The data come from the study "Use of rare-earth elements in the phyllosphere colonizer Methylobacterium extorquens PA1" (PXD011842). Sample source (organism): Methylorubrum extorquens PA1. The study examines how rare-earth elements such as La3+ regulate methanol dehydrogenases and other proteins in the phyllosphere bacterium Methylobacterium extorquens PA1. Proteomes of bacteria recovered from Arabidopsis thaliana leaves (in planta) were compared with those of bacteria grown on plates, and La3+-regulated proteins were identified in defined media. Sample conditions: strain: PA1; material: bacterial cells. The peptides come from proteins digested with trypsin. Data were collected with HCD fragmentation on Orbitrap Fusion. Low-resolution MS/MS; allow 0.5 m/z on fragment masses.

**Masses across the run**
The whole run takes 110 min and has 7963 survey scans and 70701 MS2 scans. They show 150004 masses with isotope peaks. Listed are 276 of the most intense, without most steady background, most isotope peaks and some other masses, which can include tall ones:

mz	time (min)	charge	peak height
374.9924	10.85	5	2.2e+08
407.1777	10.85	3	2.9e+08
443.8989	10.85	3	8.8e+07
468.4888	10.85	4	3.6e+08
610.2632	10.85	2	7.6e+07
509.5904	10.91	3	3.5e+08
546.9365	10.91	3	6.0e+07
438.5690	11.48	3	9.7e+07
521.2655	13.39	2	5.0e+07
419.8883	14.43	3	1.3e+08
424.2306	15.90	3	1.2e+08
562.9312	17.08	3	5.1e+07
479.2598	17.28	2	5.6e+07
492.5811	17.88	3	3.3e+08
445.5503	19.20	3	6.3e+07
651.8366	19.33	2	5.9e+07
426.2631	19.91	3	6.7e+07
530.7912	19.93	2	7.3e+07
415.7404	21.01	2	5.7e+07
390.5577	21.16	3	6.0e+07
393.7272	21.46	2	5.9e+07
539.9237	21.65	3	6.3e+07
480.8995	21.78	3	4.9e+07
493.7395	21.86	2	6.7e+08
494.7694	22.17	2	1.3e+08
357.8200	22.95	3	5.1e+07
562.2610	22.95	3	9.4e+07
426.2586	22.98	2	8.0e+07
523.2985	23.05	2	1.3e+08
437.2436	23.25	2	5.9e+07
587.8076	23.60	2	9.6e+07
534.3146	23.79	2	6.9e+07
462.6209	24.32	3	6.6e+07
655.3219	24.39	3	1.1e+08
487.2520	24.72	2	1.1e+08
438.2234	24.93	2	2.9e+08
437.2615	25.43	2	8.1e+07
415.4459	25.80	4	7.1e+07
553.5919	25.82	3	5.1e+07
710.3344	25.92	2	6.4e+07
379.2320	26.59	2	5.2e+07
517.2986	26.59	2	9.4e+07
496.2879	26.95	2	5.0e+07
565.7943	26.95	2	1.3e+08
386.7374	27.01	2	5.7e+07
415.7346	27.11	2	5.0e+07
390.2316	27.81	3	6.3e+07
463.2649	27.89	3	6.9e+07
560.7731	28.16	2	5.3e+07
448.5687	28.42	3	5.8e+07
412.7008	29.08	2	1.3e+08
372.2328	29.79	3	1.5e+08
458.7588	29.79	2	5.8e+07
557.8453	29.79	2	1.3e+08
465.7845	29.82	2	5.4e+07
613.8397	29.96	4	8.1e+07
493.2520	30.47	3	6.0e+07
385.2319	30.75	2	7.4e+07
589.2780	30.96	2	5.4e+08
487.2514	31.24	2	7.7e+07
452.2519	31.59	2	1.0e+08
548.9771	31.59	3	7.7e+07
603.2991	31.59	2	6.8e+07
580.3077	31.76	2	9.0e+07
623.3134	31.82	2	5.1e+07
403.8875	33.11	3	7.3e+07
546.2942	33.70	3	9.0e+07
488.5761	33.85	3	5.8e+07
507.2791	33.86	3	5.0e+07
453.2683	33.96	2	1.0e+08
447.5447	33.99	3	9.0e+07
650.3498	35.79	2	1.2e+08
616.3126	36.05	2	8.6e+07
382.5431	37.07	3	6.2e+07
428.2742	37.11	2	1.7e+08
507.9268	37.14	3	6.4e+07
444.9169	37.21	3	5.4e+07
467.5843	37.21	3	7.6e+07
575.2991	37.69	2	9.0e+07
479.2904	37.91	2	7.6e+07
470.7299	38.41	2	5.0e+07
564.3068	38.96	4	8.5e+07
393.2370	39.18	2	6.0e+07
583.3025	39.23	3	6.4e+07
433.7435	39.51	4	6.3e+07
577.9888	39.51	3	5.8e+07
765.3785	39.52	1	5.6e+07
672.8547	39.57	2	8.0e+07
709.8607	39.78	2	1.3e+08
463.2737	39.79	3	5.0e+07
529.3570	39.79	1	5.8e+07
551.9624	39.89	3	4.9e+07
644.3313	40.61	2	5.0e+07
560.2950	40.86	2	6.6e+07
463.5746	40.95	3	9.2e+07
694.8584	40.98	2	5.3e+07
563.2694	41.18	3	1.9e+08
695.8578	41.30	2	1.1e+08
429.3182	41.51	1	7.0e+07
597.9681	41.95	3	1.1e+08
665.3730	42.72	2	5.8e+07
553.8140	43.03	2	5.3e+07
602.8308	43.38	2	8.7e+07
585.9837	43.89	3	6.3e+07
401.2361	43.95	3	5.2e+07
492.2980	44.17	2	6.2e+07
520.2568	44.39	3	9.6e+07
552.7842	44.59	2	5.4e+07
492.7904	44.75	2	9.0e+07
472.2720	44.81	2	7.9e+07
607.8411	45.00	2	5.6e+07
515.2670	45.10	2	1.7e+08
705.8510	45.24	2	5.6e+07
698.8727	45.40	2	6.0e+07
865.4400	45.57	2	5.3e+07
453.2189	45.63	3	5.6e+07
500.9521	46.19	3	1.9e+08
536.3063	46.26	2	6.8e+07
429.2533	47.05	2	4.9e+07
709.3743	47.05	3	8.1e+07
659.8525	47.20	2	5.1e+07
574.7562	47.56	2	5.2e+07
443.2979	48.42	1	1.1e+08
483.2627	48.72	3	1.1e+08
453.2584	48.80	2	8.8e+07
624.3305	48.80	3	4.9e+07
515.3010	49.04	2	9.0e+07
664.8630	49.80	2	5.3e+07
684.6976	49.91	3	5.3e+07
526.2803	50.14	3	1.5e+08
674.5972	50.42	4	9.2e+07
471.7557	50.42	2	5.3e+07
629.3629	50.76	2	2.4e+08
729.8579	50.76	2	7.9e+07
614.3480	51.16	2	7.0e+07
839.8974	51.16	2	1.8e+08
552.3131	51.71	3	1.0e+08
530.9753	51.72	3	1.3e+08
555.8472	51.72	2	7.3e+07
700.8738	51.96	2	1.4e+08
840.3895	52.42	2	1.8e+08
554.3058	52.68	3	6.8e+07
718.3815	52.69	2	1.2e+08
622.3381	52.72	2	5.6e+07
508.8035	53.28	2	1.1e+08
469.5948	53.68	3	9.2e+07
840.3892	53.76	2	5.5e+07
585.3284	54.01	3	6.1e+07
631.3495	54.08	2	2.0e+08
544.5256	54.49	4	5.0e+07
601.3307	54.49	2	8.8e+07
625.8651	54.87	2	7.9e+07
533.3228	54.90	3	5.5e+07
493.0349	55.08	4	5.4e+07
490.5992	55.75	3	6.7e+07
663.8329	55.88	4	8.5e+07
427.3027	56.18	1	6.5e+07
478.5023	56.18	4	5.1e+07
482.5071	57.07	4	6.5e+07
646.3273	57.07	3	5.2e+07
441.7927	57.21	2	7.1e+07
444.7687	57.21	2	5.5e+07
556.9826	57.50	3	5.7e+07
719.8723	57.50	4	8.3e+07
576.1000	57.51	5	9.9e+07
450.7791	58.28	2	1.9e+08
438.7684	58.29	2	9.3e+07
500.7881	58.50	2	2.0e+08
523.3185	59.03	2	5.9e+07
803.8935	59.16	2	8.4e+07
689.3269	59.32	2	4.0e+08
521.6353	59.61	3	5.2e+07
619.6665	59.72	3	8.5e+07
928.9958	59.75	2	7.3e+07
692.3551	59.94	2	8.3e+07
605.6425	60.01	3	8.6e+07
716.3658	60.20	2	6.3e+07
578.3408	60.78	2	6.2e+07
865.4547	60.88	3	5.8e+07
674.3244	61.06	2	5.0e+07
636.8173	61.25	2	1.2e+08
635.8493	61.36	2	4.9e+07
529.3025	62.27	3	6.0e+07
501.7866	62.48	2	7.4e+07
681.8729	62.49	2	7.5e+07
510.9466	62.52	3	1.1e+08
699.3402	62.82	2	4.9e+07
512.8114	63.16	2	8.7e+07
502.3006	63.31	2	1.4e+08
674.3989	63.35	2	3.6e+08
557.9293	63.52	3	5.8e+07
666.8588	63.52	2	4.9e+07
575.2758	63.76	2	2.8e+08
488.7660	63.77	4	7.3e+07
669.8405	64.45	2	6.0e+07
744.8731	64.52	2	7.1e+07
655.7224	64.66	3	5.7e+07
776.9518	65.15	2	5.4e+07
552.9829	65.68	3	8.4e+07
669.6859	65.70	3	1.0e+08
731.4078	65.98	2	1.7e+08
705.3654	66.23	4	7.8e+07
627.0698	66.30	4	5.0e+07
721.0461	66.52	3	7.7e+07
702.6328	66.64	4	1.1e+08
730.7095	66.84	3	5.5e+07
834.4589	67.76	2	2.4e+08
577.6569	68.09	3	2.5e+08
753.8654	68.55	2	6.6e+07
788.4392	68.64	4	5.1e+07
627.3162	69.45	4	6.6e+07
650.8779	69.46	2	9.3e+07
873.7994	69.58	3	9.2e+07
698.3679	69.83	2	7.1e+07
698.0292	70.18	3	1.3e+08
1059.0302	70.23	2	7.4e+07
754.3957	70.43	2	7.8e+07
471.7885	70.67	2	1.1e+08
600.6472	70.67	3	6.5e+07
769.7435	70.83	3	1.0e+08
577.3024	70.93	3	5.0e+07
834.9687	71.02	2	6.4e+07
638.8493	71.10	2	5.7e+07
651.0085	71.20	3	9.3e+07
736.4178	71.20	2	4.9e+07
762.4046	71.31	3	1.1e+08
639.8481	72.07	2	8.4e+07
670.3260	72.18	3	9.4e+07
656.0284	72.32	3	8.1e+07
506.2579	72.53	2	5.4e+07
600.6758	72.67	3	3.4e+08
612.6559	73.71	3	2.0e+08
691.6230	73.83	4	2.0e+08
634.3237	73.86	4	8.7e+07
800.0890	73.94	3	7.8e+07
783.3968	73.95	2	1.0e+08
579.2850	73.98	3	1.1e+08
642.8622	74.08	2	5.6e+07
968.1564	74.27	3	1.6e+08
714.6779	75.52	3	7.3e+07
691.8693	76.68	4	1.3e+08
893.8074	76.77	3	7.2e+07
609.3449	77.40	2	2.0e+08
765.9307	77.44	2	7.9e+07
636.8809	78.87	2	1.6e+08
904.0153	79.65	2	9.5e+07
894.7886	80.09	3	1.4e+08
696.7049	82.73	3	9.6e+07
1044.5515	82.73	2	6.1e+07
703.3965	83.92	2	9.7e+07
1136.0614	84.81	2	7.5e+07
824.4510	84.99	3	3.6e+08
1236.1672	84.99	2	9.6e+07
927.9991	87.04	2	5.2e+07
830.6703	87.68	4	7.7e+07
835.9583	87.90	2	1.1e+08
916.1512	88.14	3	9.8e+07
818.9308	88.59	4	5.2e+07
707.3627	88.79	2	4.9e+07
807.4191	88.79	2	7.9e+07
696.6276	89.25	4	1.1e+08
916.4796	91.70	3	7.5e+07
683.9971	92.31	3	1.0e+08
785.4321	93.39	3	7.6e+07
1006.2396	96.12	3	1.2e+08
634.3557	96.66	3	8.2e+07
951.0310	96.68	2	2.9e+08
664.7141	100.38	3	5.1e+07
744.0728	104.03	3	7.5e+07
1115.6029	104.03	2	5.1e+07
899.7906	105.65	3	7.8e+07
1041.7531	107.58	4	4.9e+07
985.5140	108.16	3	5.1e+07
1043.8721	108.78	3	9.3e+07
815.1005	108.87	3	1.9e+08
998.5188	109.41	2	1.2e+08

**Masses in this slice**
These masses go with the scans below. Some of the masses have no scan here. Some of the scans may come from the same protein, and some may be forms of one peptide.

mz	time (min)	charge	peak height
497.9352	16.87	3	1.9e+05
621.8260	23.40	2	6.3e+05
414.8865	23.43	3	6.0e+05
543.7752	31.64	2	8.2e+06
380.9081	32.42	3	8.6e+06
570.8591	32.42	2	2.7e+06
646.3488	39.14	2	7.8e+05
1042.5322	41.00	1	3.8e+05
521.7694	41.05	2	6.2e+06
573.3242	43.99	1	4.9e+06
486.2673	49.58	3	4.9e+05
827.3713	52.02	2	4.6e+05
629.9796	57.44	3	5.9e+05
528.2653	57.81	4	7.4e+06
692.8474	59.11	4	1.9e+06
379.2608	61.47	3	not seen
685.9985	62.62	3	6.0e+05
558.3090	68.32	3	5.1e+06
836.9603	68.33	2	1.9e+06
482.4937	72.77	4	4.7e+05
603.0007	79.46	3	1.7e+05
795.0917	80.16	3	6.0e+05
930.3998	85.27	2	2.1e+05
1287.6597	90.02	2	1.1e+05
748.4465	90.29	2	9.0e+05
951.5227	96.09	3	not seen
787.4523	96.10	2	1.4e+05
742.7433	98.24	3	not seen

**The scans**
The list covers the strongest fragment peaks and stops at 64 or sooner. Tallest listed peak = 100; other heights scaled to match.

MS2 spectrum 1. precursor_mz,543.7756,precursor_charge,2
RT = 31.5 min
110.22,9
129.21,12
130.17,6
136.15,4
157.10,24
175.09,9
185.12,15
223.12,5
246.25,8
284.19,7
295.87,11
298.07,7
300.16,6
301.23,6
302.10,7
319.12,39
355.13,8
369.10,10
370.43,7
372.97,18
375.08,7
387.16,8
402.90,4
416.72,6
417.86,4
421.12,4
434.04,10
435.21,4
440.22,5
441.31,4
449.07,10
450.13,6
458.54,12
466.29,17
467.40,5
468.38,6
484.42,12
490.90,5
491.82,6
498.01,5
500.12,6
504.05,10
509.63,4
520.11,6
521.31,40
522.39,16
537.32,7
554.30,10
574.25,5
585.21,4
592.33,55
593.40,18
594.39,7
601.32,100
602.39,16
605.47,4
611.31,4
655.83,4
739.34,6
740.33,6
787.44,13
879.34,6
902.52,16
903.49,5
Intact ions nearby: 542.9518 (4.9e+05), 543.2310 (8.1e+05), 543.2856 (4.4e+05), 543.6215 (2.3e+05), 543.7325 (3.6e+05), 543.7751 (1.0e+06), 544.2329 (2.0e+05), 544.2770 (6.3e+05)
Ions assigned: y5 601.32; a2 or y1-H2O 157.10; y5 M+1 602.39; y8 902.52; b2 185.12; y7 787.44; b4-H2O 369.10; y1 175.09; b4 387.16; y2 246.25; y3 375.08; y5^2 301.23; b3 300.16; y8 M+1 903.49
First choice: ALDSVPEEAR
Conf.: very high
Could also be: none close

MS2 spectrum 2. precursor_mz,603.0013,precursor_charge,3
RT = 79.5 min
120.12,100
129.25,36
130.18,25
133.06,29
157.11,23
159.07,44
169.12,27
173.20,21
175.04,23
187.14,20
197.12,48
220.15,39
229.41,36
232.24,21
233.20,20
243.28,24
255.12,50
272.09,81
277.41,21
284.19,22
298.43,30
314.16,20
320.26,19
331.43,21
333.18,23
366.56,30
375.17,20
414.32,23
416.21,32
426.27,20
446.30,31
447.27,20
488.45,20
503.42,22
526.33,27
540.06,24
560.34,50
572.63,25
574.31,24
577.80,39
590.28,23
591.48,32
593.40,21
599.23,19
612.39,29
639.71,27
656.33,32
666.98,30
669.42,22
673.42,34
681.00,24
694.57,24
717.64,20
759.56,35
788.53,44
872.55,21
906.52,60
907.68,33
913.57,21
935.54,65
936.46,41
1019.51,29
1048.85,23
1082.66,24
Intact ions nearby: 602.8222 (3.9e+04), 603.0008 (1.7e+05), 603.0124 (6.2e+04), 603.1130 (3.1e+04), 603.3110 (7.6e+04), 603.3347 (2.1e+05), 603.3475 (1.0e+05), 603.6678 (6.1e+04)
Ions assigned: immonium F 120.12; y8 935.54; y5 560.34; y7 or b14^2 788.53; y8 M+1 936.46; b7 759.56; y6 673.42; y4 446.30; b9 1019.51; b6 612.39; y3 333.18; y1 175.04; y1-H2O or b3^2 157.11; y2 232.24; b8 872.55
First choice: KALGQNFLFDLNLTGR
Conf.: very high
Could also be: none close

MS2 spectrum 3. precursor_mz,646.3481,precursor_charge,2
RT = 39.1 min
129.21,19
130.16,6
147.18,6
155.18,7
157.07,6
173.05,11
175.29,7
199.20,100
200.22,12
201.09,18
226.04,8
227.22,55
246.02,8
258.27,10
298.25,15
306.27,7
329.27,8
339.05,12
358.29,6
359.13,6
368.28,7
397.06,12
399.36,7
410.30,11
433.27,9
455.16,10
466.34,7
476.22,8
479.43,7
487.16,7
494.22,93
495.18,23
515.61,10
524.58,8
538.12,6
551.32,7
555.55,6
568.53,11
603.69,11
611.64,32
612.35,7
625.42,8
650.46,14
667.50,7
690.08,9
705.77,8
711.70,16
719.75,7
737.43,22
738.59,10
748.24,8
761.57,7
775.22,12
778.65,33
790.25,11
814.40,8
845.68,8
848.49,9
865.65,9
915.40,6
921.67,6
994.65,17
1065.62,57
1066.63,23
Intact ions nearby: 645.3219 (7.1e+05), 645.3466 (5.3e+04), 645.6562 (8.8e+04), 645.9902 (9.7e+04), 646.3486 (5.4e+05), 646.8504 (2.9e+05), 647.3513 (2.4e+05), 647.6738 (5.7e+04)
Ions assigned: a2 199.20; y4 494.22; y10 1065.62; b2 227.22; y4 M+1 495.18; y10 M+1 1066.63; y7 737.43; y1-H2O 129.21; y9 994.65; b3 298.25; y6 650.46; y3 397.06; y7 M+1 738.59; y8-NH3 848.49; y8 865.65; y8^2 433.27; y4-H2O 476.22; b6-NH3 625.42; a4 399.36; y1 147.18; b5 555.55
First choice: IIAEQSGVPSYK
Conf.: very high
Could also be: none close

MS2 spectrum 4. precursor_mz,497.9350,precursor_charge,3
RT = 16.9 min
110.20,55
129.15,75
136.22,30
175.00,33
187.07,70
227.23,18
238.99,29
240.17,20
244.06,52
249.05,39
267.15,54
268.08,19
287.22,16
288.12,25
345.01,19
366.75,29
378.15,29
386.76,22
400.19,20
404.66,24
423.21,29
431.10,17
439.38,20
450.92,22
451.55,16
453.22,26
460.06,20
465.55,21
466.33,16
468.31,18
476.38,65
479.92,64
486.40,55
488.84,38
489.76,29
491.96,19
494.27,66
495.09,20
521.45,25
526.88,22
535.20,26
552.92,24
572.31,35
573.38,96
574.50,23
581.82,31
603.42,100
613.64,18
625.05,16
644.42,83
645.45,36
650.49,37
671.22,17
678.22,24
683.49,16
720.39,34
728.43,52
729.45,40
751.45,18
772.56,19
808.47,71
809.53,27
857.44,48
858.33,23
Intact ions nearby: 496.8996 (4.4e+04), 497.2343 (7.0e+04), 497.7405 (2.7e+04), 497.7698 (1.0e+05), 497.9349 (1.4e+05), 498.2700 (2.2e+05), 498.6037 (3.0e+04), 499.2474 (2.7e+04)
Ions assigned: y5 573.38; y6 644.42; b5 494.27; y4 486.40; immonium H 110.20; b2 267.15; y6 M+1 645.45; b7 720.39; y1 175.00; b4 423.21; y10^2 535.20; y2 288.12; y13^2 678.22; y5 M+1 574.50; y7^2 386.76; b5 M+1 495.09; y7 772.56; y12^2 613.64; y4-H2O 468.31; y8^2 or b9-H2O^2 451.55; y5^2 or b6-H2O^2 287.22
First choice: HEGVAPEKASPTLR
Conf.: very high
Could also be: none close

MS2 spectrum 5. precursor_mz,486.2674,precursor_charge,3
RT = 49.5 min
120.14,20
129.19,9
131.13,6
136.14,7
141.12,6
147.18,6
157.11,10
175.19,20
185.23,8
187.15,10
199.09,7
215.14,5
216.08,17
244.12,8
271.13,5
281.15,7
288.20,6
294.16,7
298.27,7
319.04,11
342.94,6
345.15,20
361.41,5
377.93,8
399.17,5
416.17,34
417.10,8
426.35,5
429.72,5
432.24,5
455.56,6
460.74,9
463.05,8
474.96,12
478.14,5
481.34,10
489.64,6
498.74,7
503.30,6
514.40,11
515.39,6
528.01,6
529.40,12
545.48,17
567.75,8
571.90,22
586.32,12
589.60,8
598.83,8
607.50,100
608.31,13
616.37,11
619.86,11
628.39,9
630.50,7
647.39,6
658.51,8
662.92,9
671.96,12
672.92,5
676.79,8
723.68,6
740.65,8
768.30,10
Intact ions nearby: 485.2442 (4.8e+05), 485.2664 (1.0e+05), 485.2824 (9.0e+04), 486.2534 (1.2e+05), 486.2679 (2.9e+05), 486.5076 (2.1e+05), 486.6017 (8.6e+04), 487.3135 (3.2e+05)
Ions assigned: y12^2 607.50; y4 416.17; y11^2 571.90; y1 175.19; y3 345.15; a2 or b4^2 216.08; y13^2 671.96; b5 586.32; y5 529.40; y10^2 514.40; y1-H2O 157.11; y13-H2O^2 662.92; b2 244.12; y4 M+1 417.10; y6 630.50
First choice: NEADRLGATLAAVR
Conf.: very high
Could also be: none close

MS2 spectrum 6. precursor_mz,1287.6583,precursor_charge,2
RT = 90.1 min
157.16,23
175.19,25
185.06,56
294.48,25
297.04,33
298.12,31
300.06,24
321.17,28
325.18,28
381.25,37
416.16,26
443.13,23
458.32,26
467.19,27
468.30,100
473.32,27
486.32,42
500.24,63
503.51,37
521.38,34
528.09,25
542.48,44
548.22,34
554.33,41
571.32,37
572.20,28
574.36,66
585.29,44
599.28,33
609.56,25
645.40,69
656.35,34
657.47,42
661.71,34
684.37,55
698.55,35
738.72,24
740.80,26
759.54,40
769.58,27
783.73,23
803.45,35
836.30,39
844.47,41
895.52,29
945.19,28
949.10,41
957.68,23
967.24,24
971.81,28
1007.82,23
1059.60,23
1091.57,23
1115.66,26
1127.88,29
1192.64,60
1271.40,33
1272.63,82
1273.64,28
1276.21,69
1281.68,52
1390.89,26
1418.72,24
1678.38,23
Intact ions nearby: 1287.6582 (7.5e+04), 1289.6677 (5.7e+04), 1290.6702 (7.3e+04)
Ions assigned: b5-H2O 468.30; y7 645.40; y6 574.36; b2 185.06; b5 486.32; y5 503.51; a6 571.32; b7 698.55; b6 599.28; a8 769.58; y4 416.16; y12 1115.66; a5 458.32; y1 175.19; y16^2 738.72; y15 1418.72; y10 957.68; a2 or y1-H2O 157.16
First choice: ALADDIVVVDSGSTDGTQALAASLGAR isolated at M+1
Conf.: very high
Could also be: none close

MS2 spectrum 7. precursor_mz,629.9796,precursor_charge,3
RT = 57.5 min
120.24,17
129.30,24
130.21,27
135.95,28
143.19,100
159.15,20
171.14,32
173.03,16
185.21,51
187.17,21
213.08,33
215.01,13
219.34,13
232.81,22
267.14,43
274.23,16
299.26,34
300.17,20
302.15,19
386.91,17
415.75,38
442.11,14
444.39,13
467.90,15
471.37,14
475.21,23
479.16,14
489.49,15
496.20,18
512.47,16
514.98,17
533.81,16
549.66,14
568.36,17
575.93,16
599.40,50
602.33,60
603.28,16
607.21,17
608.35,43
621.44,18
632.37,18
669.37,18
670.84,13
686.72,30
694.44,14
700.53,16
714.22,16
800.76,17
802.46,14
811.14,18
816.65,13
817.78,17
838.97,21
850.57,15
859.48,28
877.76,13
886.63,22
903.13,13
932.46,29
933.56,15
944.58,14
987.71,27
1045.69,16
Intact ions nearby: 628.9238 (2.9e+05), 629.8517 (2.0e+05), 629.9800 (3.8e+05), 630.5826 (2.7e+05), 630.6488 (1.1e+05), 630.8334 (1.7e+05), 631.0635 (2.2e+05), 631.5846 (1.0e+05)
Ions assigned: a2 143.19; y5 599.40; b3-H2O 267.14; b2 171.14; y15^2 859.48; y1-NH3 130.21; y8 987.71; y7 886.63; immonium W 159.15; b7-H2O 669.37; immonium F 120.24; y6 700.53; y14^2 802.46
First choice: AVNTDGELTTWTPAHFK
Conf.: very high
Could also be: none close

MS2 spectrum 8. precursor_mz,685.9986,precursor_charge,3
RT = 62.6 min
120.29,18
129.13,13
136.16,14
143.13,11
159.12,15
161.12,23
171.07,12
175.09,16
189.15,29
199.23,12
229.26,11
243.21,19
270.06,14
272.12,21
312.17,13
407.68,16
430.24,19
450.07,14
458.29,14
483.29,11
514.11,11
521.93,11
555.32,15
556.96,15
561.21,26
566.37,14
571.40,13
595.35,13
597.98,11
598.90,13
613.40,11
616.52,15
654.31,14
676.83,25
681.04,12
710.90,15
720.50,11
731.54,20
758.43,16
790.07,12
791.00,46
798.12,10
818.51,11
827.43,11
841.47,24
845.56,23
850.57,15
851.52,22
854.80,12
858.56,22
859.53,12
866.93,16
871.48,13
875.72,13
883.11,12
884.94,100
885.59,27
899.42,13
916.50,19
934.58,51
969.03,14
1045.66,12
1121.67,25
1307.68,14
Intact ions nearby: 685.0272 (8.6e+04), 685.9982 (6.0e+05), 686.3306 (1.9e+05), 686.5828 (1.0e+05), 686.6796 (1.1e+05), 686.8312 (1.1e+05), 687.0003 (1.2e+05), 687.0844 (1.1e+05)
Ions assigned: y15^2 884.94; y16^2 934.58; y13^2 791.00; b2 189.15; y10 1121.67; y14^2 or y8-H2O 841.47; a2 161.12; y7 731.54; immonium F 120.29; y1 175.09; y6 616.52; y12^2 710.90; immonium W 159.12; y11 1307.68; b5-H2O 458.29; y11^2 or b11-H2O^2 654.31; b16-H2O^2 883.11; b2-H2O 171.07
First choice: TSVSTC[+57.0215]LWFDKDAEAAVR
Conf.: very high
Could also be: none close

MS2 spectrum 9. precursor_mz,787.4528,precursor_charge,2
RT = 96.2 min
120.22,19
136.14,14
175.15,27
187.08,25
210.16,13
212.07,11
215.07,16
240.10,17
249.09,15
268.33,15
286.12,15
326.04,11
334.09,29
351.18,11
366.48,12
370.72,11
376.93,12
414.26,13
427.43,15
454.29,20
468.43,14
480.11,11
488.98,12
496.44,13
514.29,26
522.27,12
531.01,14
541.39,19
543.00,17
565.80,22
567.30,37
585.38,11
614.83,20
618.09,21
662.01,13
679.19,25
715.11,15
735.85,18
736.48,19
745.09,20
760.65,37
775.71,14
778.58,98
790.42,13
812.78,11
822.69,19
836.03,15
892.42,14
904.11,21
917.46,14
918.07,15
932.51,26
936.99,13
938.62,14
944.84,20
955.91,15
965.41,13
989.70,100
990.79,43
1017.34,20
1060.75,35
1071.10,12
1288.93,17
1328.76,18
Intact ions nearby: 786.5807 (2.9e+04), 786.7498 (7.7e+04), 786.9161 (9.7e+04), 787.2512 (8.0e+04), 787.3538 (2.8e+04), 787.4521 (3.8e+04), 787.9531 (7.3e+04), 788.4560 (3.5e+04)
Ions assigned: y9 989.70; precursor-H2O^2 778.58; y9 M+1 990.79; b6-H2O 567.30; y10 1060.75; y1 175.15; b5 514.29; a2 187.08; y12 1288.93; b2 215.07; b3 286.12; b3-H2O 268.33; immonium Y 136.14; y8 892.42; y10^2 531.01; y4-H2O 414.26; b5-H2O 496.44; b6 585.38
First choice: TLADLAPYLALGVTR
Conf.: very high
Could also be: none close

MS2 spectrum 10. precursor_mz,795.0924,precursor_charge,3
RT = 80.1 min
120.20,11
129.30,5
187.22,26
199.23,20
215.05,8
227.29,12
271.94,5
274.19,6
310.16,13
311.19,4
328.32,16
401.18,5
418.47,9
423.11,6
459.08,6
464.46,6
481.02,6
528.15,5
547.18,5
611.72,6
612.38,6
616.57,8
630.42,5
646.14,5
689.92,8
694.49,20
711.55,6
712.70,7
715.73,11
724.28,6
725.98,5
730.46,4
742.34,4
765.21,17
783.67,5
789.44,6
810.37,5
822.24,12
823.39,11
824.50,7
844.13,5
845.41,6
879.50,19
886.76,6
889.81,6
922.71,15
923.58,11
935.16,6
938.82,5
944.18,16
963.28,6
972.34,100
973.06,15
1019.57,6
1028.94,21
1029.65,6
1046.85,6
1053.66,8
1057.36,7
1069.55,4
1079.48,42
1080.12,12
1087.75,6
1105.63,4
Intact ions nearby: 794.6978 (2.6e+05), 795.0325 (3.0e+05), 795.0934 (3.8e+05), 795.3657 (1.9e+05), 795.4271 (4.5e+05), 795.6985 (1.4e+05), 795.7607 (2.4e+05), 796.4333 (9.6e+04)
Ions assigned: y18^2 972.34; y20^2 1079.48; y19^2 1028.94; a2 199.23; y14^2 765.21; b3 328.32; b3-H2O 310.16; b2 227.29; immonium F 120.20; y13^2 715.73; b7 742.34
First choice: LITIGEDLVNGAFEAPVESRPR
Conf.: high
Could also be: none close

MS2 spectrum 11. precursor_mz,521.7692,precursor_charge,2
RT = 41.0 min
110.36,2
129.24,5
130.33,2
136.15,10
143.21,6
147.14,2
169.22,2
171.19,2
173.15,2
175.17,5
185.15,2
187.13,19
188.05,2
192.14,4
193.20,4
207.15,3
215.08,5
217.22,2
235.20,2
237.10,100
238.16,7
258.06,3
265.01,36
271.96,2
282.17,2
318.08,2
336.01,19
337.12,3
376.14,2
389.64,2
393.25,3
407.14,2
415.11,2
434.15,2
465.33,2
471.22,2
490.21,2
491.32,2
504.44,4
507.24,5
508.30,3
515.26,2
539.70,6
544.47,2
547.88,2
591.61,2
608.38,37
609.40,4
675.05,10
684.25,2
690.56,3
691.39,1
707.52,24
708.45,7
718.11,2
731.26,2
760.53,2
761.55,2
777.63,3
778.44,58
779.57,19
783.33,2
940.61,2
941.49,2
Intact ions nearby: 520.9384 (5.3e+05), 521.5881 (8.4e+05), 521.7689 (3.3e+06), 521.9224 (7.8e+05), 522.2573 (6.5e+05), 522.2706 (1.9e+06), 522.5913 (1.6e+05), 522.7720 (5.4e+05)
Ions assigned: a2 237.10; y7 778.44; y5 608.38; b2 265.01; y6 707.52; y7 M+1 779.57; b3 336.01; immonium Y 136.15; y6 M+1 708.45; y4 507.24; y1 175.17; y5 M+1 609.40; y3 393.25; b3-H2O 318.08; y4-NH3 490.21; y8^2 471.22
First choice: TYAVTNFAR
Conf.: very high
Could also be: none close

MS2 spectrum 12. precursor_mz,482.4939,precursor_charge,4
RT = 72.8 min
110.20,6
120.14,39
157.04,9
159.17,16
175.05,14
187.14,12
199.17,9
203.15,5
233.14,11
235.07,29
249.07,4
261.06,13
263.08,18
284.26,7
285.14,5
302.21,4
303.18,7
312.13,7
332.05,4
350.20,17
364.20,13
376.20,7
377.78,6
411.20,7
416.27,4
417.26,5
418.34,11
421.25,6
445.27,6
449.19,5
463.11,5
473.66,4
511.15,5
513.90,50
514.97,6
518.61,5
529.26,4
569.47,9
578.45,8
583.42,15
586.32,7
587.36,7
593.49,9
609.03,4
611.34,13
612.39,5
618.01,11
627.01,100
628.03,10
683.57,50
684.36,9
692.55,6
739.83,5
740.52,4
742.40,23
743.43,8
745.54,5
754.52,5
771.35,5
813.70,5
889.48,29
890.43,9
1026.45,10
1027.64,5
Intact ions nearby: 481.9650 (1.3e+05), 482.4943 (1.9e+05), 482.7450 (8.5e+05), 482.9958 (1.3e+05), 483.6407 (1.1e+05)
Ions assigned: y10^2 627.01; y8^2 513.90; y11^2 683.57; immonium F 120.14; y7 889.48; y6 742.40; a2 159.17; y1 175.05; y5 611.34; b2 187.14; y10^3 418.34; y10-H2O^2 618.01; y8 1026.45; y1-H2O or y2^2 157.04; y9-H2O^2 569.47; y7 M+1 890.43; b10^2 593.49; y6 M+1 743.43; y9^2 578.45; y3 411.20; y2 312.13; a4 421.25; y7^2 445.27; immonium H 110.20; y12^2 739.83; b7-H2O 754.52; b4 449.19; y8 M+1 1027.64; y5 M+1 612.39; b3 302.21
First choice: VSDFLLPEHFMEAVHR
Conf.: very high
Could also be: none close

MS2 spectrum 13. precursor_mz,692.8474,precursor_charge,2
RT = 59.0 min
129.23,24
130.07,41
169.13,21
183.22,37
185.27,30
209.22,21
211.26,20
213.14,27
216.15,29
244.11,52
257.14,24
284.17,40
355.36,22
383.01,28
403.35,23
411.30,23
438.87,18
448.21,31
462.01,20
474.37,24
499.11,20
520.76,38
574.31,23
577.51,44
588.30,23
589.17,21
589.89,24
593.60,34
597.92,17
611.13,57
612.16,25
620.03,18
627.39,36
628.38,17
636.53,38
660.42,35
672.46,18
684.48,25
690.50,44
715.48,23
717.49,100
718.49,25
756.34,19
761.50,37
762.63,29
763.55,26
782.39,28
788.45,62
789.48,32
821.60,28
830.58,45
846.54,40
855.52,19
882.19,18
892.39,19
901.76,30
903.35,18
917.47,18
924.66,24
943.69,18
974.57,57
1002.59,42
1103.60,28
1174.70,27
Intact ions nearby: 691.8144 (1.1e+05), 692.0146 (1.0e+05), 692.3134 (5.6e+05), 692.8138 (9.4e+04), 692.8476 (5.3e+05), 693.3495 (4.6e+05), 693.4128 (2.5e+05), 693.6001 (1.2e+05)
Ions assigned: y6 717.49; y7 788.45; y8 974.57; y11^2 636.53; a2 183.22; y7 M+1 789.48; y9 1103.60; y10 1174.70; y6 M+1 718.49; b4 411.30; y5 588.30; b2 211.26; b8-H2O 892.39
First choice: LPAEWAELNGER
Conf.: high
Could also be: none close

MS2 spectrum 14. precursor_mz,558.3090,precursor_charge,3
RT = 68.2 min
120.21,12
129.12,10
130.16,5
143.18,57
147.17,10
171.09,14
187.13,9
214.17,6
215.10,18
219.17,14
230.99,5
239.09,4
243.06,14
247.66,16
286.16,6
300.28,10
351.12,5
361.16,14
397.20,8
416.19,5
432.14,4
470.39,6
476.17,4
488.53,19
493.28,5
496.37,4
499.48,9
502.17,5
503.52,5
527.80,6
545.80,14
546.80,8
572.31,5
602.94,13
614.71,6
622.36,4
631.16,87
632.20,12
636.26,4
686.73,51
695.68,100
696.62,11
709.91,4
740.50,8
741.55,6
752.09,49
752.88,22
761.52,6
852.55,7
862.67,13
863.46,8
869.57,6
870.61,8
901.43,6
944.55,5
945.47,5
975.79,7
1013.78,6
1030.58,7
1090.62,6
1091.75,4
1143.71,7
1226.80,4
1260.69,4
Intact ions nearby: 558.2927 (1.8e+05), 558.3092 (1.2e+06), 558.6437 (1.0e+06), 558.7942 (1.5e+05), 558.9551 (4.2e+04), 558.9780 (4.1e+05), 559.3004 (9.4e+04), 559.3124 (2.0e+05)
Ions assigned: y12^2 695.68; y11^2 631.16; a2 143.18; y12-H2O^2 or y12-NH3^2 686.73; y13^2 752.09; y8^2 488.53; y9^2 545.80; y3 361.16; b2 171.09; y7 862.67; y1 147.17; y1-H2O 129.12; b8-H2O^2 397.20; y9 1090.62; b5 470.39; y6 761.52; y4 476.17; y11 1260.69; y9 M+1 1091.75
First choice: GLIEGIDLTERDLTK
Conf.: very high
Could also be: none close

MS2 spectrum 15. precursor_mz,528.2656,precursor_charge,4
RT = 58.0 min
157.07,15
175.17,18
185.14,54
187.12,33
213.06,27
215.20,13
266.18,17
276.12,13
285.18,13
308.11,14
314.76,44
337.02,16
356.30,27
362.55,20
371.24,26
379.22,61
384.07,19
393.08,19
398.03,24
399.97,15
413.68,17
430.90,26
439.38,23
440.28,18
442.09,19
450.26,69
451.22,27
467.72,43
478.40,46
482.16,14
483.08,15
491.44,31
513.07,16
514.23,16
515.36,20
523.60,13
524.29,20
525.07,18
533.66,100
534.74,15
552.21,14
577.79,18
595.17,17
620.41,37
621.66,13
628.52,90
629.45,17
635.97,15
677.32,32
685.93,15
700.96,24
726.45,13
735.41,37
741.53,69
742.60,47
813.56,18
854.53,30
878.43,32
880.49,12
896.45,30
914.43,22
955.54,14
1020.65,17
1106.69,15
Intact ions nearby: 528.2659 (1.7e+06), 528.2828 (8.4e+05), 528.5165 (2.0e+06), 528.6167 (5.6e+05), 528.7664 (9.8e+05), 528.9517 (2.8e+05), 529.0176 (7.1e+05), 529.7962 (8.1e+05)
Ions assigned: nothing assigned
First choice: not identified

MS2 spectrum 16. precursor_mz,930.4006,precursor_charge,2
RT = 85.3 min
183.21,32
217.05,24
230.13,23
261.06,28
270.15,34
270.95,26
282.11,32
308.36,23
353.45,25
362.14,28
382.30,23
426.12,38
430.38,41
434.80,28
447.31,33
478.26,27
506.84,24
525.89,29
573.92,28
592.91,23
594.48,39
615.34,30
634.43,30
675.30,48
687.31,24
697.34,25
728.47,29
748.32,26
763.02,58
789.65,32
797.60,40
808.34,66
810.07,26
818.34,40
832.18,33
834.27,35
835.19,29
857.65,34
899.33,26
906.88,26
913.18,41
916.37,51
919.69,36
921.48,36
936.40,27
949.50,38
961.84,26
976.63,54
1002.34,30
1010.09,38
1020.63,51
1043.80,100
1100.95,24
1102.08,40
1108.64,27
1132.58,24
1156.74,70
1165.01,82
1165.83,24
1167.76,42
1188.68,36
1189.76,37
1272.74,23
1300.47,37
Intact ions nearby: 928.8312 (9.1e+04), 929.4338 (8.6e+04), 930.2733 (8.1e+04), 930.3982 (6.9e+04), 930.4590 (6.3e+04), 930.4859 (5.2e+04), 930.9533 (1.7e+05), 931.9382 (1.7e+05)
Ions assigned: y8 1020.63; b6-H2O 675.30; y9 1167.76; y7 949.50; precursor-H2O^2 921.48; b3-H2O 270.15; y5 634.43
First choice: EGTEEFFAWEAEMQR
Conf.: high
Could also be: none close

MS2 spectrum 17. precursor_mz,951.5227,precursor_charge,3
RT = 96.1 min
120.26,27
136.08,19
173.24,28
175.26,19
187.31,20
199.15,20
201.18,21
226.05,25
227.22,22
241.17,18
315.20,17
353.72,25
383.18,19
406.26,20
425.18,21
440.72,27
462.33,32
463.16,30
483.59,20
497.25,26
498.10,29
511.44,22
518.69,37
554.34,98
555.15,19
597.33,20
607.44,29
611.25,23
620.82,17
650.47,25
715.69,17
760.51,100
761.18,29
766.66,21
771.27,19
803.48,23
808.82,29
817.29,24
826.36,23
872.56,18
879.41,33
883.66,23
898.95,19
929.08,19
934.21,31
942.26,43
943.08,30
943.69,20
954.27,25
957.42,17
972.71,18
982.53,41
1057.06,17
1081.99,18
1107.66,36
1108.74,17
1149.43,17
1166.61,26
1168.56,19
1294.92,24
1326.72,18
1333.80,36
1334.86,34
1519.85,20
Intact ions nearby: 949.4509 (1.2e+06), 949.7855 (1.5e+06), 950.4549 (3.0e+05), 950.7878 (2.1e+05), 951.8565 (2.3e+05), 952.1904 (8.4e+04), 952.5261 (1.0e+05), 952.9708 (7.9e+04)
Ions assigned: y16^2 760.51; b11^2 554.34; y10 982.53; b10^2 518.69; b13 1333.80; b11 1107.66; b13 M+1 1334.86; b18^2 879.41; b16^2 808.82; y7 607.44; y12 1166.61; y17^2 817.29; y2-NH3 201.18; y16 1519.85; b9^2 483.59; a2 199.15; y4 406.26; b11 M+1 1108.74
First choice: ILDERGPALAALLPQGAALVEFGSGSTAK
Conf.: very high
Could also be: none close

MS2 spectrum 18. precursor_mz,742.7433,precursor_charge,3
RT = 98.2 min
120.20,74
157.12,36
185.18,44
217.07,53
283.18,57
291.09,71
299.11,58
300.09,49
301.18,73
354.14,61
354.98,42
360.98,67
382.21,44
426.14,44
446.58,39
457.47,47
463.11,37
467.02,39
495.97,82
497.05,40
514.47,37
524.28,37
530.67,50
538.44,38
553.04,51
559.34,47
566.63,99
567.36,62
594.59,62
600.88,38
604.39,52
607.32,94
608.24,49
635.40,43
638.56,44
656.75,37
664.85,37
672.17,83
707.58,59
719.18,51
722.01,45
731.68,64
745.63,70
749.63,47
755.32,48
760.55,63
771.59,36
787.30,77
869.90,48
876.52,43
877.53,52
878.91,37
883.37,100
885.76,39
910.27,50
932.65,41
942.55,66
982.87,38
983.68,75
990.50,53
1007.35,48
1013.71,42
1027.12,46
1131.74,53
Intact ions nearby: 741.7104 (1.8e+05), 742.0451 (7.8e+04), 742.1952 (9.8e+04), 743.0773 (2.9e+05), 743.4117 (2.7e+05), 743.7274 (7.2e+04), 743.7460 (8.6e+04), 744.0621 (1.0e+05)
Relative to scan 17, this peptide measures about 626.34 Da lighter. Recurring here: that scan's y7 and y16^2. Moved by the same mass, divided by the ion's charge: that scan's b13 to 707.58 (b8 here), b18^2 to 566.63 (b13^2 here).
Ions assigned: y9 883.37; b13^2 566.63; y7 607.32; immonium F 120.20; y16^2 760.55; b8 707.58; b13 1131.74; y7 M+1 608.24; b10 932.65
First choice: GPALAALLPQGAALVEFGSGSTAK
Conf.: high
Could also be: none close

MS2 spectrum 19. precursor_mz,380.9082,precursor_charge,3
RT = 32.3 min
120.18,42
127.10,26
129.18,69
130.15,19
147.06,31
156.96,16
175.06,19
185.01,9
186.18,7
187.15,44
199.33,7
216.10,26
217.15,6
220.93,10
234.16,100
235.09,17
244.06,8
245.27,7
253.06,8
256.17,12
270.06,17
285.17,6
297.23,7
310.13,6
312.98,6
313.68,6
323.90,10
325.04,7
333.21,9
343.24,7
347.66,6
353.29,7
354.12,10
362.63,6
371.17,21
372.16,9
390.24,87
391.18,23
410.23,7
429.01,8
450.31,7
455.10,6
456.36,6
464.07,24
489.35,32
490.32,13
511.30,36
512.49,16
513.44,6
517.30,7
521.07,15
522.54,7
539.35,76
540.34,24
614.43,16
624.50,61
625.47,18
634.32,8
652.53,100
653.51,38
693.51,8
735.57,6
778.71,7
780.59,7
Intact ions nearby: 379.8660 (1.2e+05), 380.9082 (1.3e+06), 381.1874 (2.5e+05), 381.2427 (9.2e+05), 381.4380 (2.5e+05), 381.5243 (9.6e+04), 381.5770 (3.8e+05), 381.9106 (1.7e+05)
Ions assigned: y2 234.16; b6 652.53; y4 390.24; b5 539.35; y1-H2O 129.18; a2 187.15; b6 M+1 653.51; y5 489.35; y1 147.06; y2-H2O 216.10; b5 M+1 540.34; y9^2 464.07; y4 M+1 391.18; b3 371.17; b5^2 270.06; y5 M+1 490.32; y3 333.21; a3 343.24; b3-H2O 353.29; b4-H2O 450.31
First choice: TLRPALVGVSK
Conf.: very high
Could also be: none close

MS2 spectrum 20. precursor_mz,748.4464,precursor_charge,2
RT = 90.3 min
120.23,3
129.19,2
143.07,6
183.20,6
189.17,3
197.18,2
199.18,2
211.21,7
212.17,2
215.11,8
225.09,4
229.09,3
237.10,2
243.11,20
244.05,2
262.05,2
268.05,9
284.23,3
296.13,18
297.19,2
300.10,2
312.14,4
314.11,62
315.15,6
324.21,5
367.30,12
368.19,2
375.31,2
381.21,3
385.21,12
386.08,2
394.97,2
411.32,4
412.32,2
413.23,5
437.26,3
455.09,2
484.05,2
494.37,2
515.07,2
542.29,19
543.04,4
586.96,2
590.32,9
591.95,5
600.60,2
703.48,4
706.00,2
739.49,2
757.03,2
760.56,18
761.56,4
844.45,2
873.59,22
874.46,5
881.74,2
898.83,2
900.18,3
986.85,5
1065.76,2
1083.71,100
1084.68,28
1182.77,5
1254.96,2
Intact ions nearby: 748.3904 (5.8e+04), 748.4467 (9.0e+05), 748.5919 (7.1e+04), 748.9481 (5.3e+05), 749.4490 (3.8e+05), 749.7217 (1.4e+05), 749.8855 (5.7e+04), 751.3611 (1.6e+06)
Ions assigned: y10 1083.71; b3 314.11; y10 M+1 1084.68; y8 873.59; b2 243.11; y10^2 542.29; b3-H2O 296.13; y7 760.56; a4 385.21; y5 590.32; a2 215.11; y8 M+1 874.46; y11 1182.77; b4 413.23; y11^2 591.95; b2-H2O 225.09; y7 M+1 761.56; y6 703.48; y8^2 437.26; y3 375.31
First choice: ELAVPIIGLSQLSR
Conf.: very high
Could also be: none close

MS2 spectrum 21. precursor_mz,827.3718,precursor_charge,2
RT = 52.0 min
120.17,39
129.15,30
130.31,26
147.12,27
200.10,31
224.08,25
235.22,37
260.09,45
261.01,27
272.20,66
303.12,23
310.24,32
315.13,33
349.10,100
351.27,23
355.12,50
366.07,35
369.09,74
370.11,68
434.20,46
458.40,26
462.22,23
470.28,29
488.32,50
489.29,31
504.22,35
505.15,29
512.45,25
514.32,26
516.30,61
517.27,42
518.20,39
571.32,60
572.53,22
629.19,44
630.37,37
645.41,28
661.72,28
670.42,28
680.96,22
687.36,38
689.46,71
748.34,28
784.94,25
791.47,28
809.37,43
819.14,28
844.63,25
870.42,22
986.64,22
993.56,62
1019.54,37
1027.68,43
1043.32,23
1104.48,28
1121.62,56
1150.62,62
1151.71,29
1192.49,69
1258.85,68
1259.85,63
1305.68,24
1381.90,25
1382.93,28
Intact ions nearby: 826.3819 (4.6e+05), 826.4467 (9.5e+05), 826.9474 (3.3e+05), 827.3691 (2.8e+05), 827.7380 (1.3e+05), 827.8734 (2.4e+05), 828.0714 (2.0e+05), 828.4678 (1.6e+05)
Ions assigned: b3 349.10; y10 1192.49; y8 993.56; b10 1150.62; b5-NH3 516.30; y9 1121.62; y2-H2O 260.09; b9 1019.54; b2 235.22; y4 504.22; b10 M+1 1151.71; b7 748.34; y9-NH3 1104.48; y6 791.47; y11 1305.68; b4 462.22
First choice: FSNLAQSDRMPEQM
Conf.: very high
Could also be: none close

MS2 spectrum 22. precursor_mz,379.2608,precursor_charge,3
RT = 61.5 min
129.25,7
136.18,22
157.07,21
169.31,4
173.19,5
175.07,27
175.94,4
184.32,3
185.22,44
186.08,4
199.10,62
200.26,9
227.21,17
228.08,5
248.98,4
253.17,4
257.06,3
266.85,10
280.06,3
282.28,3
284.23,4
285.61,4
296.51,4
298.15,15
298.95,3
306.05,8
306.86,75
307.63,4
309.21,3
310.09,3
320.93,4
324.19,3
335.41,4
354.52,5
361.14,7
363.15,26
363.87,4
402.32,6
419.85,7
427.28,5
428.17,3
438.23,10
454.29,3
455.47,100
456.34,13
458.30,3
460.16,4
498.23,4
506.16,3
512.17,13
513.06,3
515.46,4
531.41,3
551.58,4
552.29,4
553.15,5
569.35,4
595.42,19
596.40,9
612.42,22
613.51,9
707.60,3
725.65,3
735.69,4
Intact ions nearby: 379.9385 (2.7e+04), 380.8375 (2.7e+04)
Ions assigned: y8^2 455.47; y5^2 306.86; a2 199.10; y1 175.07; y6^2 363.15; y5 612.42; y1-H2O 157.07; y5-NH3 595.42; b2 227.21; b3 298.15; y9^2 512.17; y5-NH3 M+1 596.40; y5 M+1 613.51; y4 515.46
First choice: LIALLPALRR
Conf.: very high
Could also be: none close

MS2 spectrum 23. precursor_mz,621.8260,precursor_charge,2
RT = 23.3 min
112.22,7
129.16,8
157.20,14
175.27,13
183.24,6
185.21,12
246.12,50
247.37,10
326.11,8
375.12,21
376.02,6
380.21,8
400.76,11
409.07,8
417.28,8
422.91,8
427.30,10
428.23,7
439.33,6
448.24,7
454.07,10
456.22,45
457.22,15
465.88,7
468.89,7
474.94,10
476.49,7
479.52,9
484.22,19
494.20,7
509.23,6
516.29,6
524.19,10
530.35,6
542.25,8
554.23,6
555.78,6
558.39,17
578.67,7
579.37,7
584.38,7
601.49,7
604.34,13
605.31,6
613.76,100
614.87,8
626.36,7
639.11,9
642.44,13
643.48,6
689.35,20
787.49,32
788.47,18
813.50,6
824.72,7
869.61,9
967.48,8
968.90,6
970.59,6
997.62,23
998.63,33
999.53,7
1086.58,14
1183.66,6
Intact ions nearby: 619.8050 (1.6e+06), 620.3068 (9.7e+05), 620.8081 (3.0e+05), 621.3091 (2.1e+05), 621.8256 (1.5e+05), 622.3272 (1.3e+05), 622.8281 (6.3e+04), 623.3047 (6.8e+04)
Compared with scan 1, this peptide measures about 156.10 Da heavier. Recurring here: scan 1's y1, y2, y3, y5 and y7. Moved by the same mass: that scan's b3 to 456.22 (b4 here).
Ions assigned: precursor-NH3^2 613.76; y2 246.12; b4 456.22; y9-NH3 998.63; y7 787.49; b9 997.62; y3 375.12; y7 M+1 788.47; b4 M+1 457.22; y1-H2O 157.20; y10 1086.58; y1 175.27; b6 642.44; a1 129.16; y5-NH3 584.38; y5 601.49; y9-NH3 M+1 999.53; b4-NH3 439.33; y3 M+1 376.02; b6 M+1 643.48
First choice: RALDSVPEEAR
Conf.: very high
Could also be: none close

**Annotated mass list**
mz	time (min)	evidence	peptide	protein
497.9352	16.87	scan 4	HEGVAPEKASPTLR	exopolyphosphatase (B7KZF5)
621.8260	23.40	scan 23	RALDSVPEEAR	grpE
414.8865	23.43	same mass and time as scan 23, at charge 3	RALDSVPEEAR	grpE
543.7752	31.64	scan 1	ALDSVPEEAR	grpE
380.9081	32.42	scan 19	TLRPALVGVSK	grpE
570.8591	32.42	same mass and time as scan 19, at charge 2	TLRPALVGVSK	grpE
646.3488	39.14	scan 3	IIAEQSGVPSYK	dnaB
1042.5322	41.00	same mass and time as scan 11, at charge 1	TYAVTNFAR	grpE
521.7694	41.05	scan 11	TYAVTNFAR	grpE
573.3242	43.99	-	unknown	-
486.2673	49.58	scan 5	NEADRLGATLAAVR	Glycosyltransferase family 2 protein (A0AAX3WIK0)
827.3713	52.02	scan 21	FSNLAQSDRMPEQM	dnaB
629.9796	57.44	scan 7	AVNTDGELTTWTPAHFK	Putative diacylglycerol kinase (A0A2N9AUN2)
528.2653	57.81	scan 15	unknown	-
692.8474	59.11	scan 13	LPAEWAELNGER	exopolyphosphatase (B7KZF5)
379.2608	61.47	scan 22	LIALLPALRR	Putative diacylglycerol kinase (A0A2N9AUN2)
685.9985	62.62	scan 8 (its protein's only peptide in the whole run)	TSVSTC[+57.0215]LWFDKDAEAAVR	VOC family protein (A0AAX3WEK6) (rests on one peptide)
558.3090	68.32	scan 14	GLIEGIDLTERDLTK	grpE
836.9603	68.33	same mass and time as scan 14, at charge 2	GLIEGIDLTERDLTK	grpE
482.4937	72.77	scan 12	VSDFLLPEHFMEAVHR	dnaB
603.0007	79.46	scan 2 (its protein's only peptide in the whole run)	KALGQNFLFDLNLTGR	rsmA (rests on one peptide)
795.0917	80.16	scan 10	LITIGEDLVNGAFEAPVESRPR	dnaB
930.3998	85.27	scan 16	EGTEEFFAWEAEMQR	dnaB
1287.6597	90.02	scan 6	ALADDIVVVDSGSTDGTQALAASLGAR isolated at M+1	Glycosyltransferase family 2 protein (A0AAX3WIK0)
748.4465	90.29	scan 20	ELAVPIIGLSQLSR	dnaB
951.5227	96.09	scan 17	ILDERGPALAALLPQGAALVEFGSGSTAK	egtD
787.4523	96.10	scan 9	TLADLAPYLALGVTR	Glycosyltransferase family 4 protein (A0AAX3WN54)
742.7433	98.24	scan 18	GPALAALLPQGAALVEFGSGSTAK	egtD

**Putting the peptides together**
- Scans 1, 11, 14, 19 and 23: 5 peptides of Protein GrpE (grpE, B7L041, Methylorubrum extorquens). These scans cover residues 72-80, 91-101, 110-124 and 176-186 of its 202 residues.
- Scans 3, 10, 12, 16, 20 and 21: 6 peptides of Replicative DNA helicase (dnaB, A0A1S1NYT4, Methylorubrum extorquens). These scans cover residues 45-60, 128-149, 278-289, 379-392, 437-451 and 482-495 of its 495 residues.
- Scans 4 and 13: 2 peptides of exopolyphosphatase (Mchl_2342, B7KZF5, Methylorubrum extorquens). These scans cover residues 424-437 and 485-496 of its 517 residues.
- Scans 5 and 6: 2 peptides of Glycosyltransferase family 2 protein (KEC54_01485, A0AAX3WIK0, Methylorubrum extorquens). These scans cover residues 14-54 of its 260 residues.
- Scans 7 and 22: 2 peptides of Putative diacylglycerol kinase (TK0001_4434, A0A2N9AUN2, Methylorubrum extorquens). These scans cover residues 232-241 and 267-283 of its 309 residues.
- Scans 17 and 18: 2 peptides of L-histidine N(Alpha)-methyltransferase (egtD, A0AAX3WA41, Methylorubrum extorquens). These scans cover residues 69-97 of its 325 residues.